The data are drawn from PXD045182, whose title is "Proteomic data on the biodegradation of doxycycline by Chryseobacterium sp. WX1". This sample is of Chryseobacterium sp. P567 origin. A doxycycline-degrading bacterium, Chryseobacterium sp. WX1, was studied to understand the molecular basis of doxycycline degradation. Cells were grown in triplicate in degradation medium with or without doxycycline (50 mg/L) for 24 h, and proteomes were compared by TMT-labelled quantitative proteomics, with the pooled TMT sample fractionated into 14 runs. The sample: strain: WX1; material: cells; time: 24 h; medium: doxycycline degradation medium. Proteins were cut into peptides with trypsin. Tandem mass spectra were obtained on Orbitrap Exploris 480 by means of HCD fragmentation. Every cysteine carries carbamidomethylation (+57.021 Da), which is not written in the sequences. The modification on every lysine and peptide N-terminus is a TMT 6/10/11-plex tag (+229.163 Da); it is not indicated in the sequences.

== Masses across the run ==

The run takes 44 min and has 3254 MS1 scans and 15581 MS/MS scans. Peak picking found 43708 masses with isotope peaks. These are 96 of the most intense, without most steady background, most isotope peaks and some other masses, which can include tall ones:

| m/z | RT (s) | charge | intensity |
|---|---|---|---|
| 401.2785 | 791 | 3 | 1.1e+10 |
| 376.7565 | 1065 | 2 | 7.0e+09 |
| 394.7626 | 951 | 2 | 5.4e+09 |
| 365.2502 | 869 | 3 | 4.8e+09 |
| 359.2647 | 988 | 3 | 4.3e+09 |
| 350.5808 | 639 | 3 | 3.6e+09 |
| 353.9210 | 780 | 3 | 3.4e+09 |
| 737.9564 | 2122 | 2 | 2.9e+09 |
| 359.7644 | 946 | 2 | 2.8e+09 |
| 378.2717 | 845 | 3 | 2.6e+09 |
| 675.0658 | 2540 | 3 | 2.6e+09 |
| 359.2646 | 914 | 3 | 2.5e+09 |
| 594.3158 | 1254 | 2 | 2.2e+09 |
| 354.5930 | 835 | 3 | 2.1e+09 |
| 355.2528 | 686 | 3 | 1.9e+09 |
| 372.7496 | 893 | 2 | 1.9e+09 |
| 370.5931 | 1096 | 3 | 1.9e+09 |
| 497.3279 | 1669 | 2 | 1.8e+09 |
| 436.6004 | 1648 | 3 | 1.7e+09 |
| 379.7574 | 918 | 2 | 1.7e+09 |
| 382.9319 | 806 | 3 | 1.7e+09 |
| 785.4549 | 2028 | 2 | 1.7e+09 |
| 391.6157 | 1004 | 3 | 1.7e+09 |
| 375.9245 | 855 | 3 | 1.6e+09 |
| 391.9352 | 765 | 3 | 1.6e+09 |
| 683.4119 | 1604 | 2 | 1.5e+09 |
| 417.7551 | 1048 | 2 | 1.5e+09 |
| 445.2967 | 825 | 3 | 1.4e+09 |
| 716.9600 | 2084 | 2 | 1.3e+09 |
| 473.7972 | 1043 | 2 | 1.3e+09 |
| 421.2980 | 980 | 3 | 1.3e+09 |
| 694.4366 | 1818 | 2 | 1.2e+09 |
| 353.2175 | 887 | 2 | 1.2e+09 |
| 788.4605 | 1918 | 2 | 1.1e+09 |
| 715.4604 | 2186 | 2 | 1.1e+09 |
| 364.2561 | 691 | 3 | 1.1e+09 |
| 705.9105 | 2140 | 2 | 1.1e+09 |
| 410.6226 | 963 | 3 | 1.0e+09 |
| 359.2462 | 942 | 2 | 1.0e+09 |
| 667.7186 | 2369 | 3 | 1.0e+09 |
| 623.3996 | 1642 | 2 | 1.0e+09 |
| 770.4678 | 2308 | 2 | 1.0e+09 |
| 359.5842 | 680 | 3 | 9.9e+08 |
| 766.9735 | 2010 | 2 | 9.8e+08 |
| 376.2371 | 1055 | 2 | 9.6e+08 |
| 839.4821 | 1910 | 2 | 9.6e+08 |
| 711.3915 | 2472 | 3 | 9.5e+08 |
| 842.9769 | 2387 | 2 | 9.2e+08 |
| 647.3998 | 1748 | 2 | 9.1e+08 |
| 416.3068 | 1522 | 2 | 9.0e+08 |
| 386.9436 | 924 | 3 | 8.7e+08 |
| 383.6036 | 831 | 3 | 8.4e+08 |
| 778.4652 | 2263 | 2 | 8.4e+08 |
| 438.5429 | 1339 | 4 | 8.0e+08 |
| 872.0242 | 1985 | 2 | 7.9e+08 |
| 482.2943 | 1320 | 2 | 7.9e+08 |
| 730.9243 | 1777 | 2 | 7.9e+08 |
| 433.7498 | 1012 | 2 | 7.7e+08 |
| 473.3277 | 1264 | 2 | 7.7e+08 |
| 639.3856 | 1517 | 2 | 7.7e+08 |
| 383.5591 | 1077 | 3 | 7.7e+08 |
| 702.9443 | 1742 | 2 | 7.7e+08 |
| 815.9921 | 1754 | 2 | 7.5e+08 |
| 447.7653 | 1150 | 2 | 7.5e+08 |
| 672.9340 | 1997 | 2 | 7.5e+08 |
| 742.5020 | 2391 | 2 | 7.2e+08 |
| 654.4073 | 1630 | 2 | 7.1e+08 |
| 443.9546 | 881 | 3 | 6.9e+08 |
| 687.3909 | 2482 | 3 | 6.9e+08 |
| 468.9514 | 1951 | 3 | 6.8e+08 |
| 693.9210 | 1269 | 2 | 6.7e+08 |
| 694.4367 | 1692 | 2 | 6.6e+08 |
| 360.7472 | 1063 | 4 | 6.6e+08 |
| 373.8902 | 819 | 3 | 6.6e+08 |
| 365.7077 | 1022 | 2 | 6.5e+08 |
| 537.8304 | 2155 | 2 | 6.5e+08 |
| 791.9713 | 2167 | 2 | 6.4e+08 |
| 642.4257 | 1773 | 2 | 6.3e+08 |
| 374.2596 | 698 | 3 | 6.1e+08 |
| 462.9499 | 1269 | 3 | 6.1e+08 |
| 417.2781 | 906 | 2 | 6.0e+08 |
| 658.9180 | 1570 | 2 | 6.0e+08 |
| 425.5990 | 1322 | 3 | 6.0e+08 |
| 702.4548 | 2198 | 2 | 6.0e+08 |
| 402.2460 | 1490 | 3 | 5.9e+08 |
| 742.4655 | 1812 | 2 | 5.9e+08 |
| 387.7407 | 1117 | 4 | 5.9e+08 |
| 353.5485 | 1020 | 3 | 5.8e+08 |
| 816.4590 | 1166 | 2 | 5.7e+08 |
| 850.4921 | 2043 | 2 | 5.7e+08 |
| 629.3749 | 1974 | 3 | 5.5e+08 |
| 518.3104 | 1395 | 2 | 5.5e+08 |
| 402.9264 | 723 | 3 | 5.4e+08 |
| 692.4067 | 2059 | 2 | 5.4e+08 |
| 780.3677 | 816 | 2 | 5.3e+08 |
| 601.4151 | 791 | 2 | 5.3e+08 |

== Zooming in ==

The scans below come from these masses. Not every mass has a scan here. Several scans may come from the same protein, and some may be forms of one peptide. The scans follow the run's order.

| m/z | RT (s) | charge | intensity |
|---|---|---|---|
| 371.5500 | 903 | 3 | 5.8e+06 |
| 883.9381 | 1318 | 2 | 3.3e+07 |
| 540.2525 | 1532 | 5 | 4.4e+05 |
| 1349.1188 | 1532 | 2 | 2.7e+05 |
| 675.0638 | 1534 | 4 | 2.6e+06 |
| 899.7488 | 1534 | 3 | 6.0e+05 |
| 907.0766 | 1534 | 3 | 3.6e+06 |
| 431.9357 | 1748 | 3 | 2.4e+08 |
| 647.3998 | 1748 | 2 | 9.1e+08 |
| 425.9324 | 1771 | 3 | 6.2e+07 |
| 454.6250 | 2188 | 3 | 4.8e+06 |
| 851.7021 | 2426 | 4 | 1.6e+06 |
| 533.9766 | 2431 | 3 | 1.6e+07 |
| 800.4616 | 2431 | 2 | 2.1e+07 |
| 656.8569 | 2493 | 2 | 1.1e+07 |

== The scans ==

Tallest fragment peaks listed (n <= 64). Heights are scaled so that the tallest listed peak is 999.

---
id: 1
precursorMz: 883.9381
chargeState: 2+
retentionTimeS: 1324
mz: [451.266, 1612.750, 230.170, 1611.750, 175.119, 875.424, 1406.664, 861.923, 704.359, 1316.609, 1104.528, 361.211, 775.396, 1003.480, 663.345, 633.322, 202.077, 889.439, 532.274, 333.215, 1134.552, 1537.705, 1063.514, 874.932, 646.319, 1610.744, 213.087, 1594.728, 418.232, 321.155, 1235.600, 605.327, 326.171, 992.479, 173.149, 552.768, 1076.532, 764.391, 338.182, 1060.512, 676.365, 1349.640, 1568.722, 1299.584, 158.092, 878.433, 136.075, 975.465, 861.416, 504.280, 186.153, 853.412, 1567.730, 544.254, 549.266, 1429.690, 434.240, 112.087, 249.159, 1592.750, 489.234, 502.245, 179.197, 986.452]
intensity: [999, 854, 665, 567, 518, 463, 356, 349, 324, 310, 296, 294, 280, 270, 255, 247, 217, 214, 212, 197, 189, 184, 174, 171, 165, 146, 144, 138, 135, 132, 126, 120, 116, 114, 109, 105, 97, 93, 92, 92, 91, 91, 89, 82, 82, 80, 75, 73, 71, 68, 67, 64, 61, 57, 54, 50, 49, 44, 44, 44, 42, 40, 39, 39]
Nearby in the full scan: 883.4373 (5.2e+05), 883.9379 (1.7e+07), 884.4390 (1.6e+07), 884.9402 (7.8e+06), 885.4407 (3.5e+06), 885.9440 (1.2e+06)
Interpreted peaks: 175.119 is y1 +R, 338.182 is y2 +Y, 451.266 is y3 +L, 663.345 is y5 +PD, 764.391 is y6 +T, 878.433 is y7 +N, 992.479 is y8 +N, 1063.514 is y9 +A, 1134.552 is y10 +A, 1235.600 is y11 +T, 1349.640 is y12 +N, 1406.664 is y13 +G, 361.211 is b1 +M, 418.232 is b2 +G, 532.274 is b3 +N, 633.322 is b4 +T, 704.359 is b5 +A, 775.396 is b6 +A, 889.439 is b7 +N, 1003.480 is b8 +N, 1104.528 is b9 +T, 1316.609 is b11 +PD, 1429.690 is b12 +L, 1592.750 is b13 +Y, 158.092 is y1-NH3, 321.155 is y2-NH3, 434.240 is y3-NH3, 549.266 is y4-NH3, 646.319 is y5-NH3, 861.416 is y7-NH3, 986.452 is b8-NH3, 1299.584 is b11-NH3, 333.215 is a1, 504.280 is a3, 605.327 is a4, 676.365 is a5, 1076.532 is a9, 874.932 is p-H2O 2+, 875.424 is p-NH3 2+, 213.087 is internal-PD, 326.171 is internal-PDL, 489.234 is internal-PDLY, 112.087 is imm. R-NH3, 136.075 is imm. Y, 230.170 is intact tag
Call: MGNTAANNTPDLYR [secure]
Protein: Copper-binding protein MbnP-like domain-containing protein (EU348_12590, A0A411DNM6, Chryseobacterium indologenes)

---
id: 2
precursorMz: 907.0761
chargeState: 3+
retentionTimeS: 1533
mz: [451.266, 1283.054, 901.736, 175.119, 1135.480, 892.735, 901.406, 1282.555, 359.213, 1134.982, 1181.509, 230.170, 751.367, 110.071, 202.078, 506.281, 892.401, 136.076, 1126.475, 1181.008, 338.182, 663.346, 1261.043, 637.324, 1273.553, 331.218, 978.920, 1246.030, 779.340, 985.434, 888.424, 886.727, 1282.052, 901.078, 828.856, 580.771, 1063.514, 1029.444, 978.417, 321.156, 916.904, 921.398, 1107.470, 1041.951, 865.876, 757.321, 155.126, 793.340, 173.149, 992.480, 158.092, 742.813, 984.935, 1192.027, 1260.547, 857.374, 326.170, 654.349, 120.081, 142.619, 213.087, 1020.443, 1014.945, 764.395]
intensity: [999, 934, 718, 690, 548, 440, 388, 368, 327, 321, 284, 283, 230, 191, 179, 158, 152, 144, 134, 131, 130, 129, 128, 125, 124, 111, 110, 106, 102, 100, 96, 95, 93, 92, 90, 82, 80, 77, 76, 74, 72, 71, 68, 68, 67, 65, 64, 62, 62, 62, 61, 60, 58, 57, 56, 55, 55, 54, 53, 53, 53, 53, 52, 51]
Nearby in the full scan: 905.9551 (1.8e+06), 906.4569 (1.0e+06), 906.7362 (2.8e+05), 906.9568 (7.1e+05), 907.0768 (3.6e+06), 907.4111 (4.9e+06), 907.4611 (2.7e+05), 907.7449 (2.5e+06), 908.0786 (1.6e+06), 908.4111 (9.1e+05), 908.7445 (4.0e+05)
Interpreted peaks: no ion series assigned
Call: none found

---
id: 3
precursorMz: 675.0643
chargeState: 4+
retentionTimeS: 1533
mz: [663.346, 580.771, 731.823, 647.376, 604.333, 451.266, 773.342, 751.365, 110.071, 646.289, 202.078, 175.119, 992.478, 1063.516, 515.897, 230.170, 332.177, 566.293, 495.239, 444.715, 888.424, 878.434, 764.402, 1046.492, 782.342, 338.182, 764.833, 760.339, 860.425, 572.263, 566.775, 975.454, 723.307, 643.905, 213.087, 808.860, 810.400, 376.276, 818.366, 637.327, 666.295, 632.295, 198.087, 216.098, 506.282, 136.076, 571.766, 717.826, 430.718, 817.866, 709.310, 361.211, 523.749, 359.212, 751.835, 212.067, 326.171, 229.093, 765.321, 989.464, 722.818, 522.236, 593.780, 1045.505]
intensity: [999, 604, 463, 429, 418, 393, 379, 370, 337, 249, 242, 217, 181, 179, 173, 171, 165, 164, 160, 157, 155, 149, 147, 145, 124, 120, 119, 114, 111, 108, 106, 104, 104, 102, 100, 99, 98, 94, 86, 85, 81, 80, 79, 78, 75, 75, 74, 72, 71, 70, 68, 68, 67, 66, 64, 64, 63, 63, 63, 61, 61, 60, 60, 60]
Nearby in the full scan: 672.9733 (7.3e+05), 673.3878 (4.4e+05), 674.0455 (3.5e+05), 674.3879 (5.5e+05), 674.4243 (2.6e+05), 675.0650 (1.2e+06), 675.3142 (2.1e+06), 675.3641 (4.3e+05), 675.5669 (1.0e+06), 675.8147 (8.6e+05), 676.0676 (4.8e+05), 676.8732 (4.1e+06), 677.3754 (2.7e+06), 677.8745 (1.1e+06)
Against scan 1, the neutral mass is about 930.37 Da heavier. Shared peaks include scan 1's y1, y2, y3, y5, y7, y8 and y9.
Interpreted peaks: 175.119 is y1 +R, 338.182 is y2 +Y, 451.266 is y3 +L, 566.293 is y4 +D, 663.346 is y5 +P, 332.177 is y5 2+, 878.434 is y7 +NT, 992.478 is y8 +N, 1063.516 is y9 +A, 359.212 is b1 +E, 506.282 is b2 +F, 637.327 is b3 +M, 751.365 is b4 +N, 888.424 is b5 +H, 444.715 is b5 2+, 989.464 is b6 +T, 495.239 is b6 2+, 1046.492 is b7 +G, 523.749 is b7 2+, 580.771 is b8 2+ +N, 646.289 is b9 2+ +M, 731.823 is b11 2+ +GN, 782.342 is b12 2+ +T, 817.866 is b13 2+ +A, 860.425 is y7-H2O, 430.718 is y7-H2O 2+, 975.454 is y8-NH3, 1045.505 is y9-H2O, 571.766 is b8-H2O 2+, 572.263 is b8-NH3 2+, 666.295 is b10-NH3 2+, 722.818 is b11-H2O 2+, 723.307 is b11-NH3 2+, 773.342 is b12-H2O 2+, 808.860 is b13-H2O 2+, 198.087 is internal-NT-H2O, 213.087 is internal-PD, 216.098 is internal-NT, 229.093 is internal-NN, 326.171 is internal-PDL, 110.071 is imm. H, 136.076 is imm. Y, 230.170 is intact tag, 818.366 is b13 2+ isotope
Call: EFMNHTGNMGNTAANNTPDLYR [secure]
Protein: Copper-binding protein MbnP-like domain-containing protein (EU348_12590, A0A411DNM6, Chryseobacterium indologenes)

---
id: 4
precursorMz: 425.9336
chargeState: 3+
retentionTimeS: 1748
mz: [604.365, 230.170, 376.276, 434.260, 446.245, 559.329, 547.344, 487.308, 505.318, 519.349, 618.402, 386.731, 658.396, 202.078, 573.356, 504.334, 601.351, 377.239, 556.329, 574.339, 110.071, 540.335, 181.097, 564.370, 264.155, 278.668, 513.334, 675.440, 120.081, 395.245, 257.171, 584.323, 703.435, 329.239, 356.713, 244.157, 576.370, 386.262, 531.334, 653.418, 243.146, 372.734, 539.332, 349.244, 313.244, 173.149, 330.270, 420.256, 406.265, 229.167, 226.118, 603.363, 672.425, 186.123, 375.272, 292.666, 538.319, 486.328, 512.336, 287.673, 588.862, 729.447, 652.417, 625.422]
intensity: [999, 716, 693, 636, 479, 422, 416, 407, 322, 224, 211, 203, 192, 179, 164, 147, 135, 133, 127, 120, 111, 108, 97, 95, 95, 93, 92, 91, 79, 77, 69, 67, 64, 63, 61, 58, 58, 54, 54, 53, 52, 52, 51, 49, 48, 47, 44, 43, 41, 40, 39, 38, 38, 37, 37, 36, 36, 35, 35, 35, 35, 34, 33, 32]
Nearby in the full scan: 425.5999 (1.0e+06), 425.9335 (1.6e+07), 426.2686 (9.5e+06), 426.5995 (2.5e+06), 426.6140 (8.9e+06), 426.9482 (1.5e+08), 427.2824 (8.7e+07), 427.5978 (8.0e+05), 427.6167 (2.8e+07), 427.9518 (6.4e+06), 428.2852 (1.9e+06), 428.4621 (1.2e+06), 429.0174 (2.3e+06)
Interpreted peaks: 376.276 is y1 +K, 504.334 is y2 +Q, 573.356 is y3 +S(-h2o), 672.425 is y4 +V, 729.447 is y5 +G, 377.239 is b1 +F, 434.260 is b2 +G, 547.344 is b3 +L, 604.365 is b4 +G, 703.435 is b5 +V, 487.308 is y2-NH3, 244.157 is y2-NH3 2+, 556.329 is y3-NH3, 278.668 is y3-NH3 2+, 356.713 is y5-NH3 2+, 349.244 is a1, 406.265 is a2, 519.349 is a3, 576.370 is a4, 675.440 is a5, 420.256 is p-NH3 3+, 226.118 is internal-GVS(-h2o), 120.081 is imm. F, 230.170 is intact tag
Call: FGLGVS(-h2o)QK [probable]
Protein: Copper-binding protein MbnP-like domain-containing protein (EU348_12590, A0A411DNM6, Chryseobacterium indologenes)

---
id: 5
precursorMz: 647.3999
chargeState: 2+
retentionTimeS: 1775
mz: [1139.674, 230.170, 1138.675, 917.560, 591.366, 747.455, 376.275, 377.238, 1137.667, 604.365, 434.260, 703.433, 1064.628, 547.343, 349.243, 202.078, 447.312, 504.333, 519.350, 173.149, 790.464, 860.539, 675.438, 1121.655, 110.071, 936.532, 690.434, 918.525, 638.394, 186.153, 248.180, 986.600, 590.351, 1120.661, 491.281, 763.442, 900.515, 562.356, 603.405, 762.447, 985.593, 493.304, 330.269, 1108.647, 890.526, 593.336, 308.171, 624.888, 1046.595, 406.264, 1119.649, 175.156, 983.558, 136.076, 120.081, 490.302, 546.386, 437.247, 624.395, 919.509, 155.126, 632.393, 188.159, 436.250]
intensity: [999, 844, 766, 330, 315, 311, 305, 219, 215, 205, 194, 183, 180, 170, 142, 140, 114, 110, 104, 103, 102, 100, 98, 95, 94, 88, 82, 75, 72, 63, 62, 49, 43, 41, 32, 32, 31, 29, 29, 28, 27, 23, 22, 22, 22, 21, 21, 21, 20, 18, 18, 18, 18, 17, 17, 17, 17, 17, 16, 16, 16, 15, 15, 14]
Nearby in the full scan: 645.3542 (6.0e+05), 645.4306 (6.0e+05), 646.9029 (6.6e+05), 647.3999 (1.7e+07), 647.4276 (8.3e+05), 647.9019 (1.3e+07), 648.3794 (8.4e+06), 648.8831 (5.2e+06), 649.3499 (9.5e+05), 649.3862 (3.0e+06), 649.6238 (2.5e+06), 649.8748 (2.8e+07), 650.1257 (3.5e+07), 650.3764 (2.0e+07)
Relative to scan 4, the neutral mass is about 18.01 Da heavier. The peaks in common include scan 4's b1, b2, b3, b4, b5, y1 and y2. Moved by the same mass: scan 4's y3 to 591.366, y4 to 690.434, y5 to 747.455.
Interpreted peaks: 376.275 is y1 +K, 504.333 is y2 +Q, 591.366 is y3 +S, 690.434 is y4 +V, 747.455 is y5 +G, 860.539 is y6 +L, 917.560 is y7 +G, 377.238 is b1 +F, 434.260 is b2 +G, 547.343 is b3 +L, 604.365 is b4 +G, 703.433 is b5 +V, 790.464 is b6 +S, 918.525 is b7 +Q, 900.515 is b7-H2O, 349.243 is a1, 406.264 is a2, 519.350 is a3, 675.438 is a5, 890.526 is a7, 638.394 is p-H2O 2+, 120.081 is imm. F, 230.170 is intact tag
Call: FGLGVSQK [secure]
Protein: Copper-binding protein MbnP-like domain-containing protein (EU348_12590, A0A411DNM6, Chryseobacterium indologenes)

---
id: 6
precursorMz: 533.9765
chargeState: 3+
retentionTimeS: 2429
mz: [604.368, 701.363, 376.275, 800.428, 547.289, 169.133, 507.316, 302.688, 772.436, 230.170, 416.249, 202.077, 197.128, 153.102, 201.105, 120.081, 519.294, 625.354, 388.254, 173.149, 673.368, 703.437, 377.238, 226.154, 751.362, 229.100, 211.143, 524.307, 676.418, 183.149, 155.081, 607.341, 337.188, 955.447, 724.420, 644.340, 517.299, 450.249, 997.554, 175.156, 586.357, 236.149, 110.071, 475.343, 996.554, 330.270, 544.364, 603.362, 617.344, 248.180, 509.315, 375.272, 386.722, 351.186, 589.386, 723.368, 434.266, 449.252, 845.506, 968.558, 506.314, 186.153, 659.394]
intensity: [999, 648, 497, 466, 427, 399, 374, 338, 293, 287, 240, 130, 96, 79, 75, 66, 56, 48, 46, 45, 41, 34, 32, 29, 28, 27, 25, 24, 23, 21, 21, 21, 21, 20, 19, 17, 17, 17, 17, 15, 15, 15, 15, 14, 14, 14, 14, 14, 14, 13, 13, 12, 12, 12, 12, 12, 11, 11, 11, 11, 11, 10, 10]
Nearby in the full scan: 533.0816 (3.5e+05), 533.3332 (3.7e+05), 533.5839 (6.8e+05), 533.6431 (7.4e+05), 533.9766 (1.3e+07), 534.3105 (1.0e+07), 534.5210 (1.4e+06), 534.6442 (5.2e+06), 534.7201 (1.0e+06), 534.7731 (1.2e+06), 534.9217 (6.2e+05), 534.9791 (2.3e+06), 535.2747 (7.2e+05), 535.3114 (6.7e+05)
Interpreted peaks: 376.275 is y1 +K, 507.316 is y2 +M, 604.368 is y3 +P, 302.688 is y3 2+, 703.437 is y4 +V, 416.249 is b1 +W, 547.289 is b2 +M, 644.340 is b3 +P, 701.363 is b4 +G, 800.428 is b5 +V, 996.554 is b7 +PV, 586.357 is y3-H2O, 388.254 is a1, 519.294 is a2, 673.368 is a4, 772.436 is a5, 968.558 is a7, 155.081 is internal-PG, 169.133 is internal-VP-CO, 197.128 is internal-VP, 201.105 is internal-MP-CO, 229.100 is internal-MP, 230.170 is intact tag, 997.554 is b7 isotope
Call: WMPGVPVPMK [secure]
Protein: ATP synthase subunit a (atpB, A0A1Z3W0S4, Chryseobacterium indologenes)

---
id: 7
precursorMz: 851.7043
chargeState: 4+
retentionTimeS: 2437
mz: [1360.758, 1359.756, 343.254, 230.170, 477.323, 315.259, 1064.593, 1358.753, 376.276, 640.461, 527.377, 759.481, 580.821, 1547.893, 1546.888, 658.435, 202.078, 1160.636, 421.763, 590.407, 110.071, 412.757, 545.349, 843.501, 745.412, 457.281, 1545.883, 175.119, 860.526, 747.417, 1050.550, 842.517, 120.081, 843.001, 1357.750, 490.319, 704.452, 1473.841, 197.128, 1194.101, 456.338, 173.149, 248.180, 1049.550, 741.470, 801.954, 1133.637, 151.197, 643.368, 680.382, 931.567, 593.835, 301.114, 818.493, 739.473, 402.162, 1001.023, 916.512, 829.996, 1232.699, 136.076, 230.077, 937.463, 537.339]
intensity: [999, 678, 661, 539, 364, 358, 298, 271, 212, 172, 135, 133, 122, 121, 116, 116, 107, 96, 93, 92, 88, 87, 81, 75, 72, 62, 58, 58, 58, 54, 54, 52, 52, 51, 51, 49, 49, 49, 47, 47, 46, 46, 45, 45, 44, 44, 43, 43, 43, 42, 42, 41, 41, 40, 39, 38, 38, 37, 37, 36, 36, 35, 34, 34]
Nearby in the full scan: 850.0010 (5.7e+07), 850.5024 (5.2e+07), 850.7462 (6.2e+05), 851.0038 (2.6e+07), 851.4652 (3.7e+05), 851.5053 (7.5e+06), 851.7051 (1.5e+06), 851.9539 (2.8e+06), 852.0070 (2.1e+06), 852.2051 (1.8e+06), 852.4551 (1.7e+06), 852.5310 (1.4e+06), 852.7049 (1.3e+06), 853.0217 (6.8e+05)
Interpreted peaks: no ion series assigned
Call: no peptide assigned

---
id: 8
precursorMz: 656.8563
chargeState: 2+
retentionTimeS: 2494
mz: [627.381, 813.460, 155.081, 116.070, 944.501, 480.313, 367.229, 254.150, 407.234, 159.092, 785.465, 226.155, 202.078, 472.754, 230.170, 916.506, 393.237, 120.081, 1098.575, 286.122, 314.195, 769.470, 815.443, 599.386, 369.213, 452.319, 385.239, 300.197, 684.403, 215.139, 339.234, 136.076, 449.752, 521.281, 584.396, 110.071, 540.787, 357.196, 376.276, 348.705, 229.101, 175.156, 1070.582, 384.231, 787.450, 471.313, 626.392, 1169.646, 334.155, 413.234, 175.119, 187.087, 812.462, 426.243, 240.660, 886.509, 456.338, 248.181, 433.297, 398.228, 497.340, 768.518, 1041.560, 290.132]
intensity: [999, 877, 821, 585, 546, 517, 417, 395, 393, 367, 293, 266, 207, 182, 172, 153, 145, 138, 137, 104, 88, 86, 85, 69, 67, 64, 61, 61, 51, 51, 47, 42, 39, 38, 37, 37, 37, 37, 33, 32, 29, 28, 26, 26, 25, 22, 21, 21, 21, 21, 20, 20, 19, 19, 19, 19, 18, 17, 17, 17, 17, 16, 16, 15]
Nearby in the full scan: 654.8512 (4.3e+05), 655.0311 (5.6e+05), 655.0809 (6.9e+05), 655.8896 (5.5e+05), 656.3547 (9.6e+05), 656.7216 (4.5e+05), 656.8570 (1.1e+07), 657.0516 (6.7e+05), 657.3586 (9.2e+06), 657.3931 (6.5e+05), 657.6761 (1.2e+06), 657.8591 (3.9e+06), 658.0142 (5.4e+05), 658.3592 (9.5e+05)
Interpreted peaks: 116.070 is y1 +P, 215.139 is y2 +V, 369.213 is y4 +PG, 367.229 is b1 +H, 480.313 is b2 +I, 627.381 is b3 +F, 813.460 is b4 +W, 407.234 is b4 2+, 944.501 is b5 +M, 472.754 is b5 2+, 1041.560 is b6 +P, 521.281 is b6 2+, 1098.575 is b7 +G, 254.150 is y3-H2O, 398.228 is b4-H2O 2+, 540.787 is b7-H2O 2+, 339.234 is a1, 452.319 is a2, 599.386 is a3, 785.465 is a4, 916.506 is a5, 1070.582 is a7, 155.081 is internal-PG, 229.101 is internal-MP, 286.122 is internal-MPG, 334.155 is internal-FW, 110.071 is imm. H, 120.081 is imm. F, 159.092 is imm. W, 230.170 is intact tag
Call: HIFWMPGVP [secure]
Protein: ATP synthase subunit a (atpB, A0A1Z3W0S4, Chryseobacterium indologenes)

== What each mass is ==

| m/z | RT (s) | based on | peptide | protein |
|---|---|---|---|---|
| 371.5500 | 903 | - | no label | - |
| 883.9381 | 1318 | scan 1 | MGNTAANNTPDLYR | Copper-binding protein MbnP-like domain-containing protein (A0A411DNM6) |
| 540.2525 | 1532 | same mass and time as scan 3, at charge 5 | EFMNHTGNMGNTAANNTPDLYR | Copper-binding protein MbnP-like domain-containing protein (A0A411DNM6) |
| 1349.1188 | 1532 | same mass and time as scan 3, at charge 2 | EFMNHTGNMGNTAANNTPDLYR | Copper-binding protein MbnP-like domain-containing protein (A0A411DNM6) |
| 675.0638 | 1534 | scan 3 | EFMNHTGNMGNTAANNTPDLYR | Copper-binding protein MbnP-like domain-containing protein (A0A411DNM6) |
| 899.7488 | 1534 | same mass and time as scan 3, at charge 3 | EFMNHTGNMGNTAANNTPDLYR | Copper-binding protein MbnP-like domain-containing protein (A0A411DNM6) |
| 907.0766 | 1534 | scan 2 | no label | - |
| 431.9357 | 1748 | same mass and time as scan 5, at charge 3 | FGLGVSQK | Copper-binding protein MbnP-like domain-containing protein (A0A411DNM6) |
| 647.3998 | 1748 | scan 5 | FGLGVSQK | Copper-binding protein MbnP-like domain-containing protein (A0A411DNM6) |
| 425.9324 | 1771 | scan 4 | FGLGVS(-h2o)QK | Copper-binding protein MbnP-like domain-containing protein (A0A411DNM6) |
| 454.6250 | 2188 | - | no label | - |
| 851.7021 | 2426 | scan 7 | no label | - |
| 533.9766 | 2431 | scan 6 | WMPGVPVPMK | atpB |
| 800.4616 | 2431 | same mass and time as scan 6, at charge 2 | WMPGVPVPMK | atpB |
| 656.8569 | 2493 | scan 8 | HIFWMPGVP | atpB |

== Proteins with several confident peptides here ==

- Scans 1, 3, 4 and 5: 3 peptides of Copper-binding protein MbnP-like domain-containing protein (EU348_12590, A0A411DNM6, Chryseobacterium indologenes). These scans cover residues 131-138 and 184-205 of its 276 residues.
- Scans 6 and 8: 2 peptides of ATP synthase subunit a (atpB, A0A1Z3W0S4, Chryseobacterium indologenes). These scans cover residues 256-268 of its 365 residues.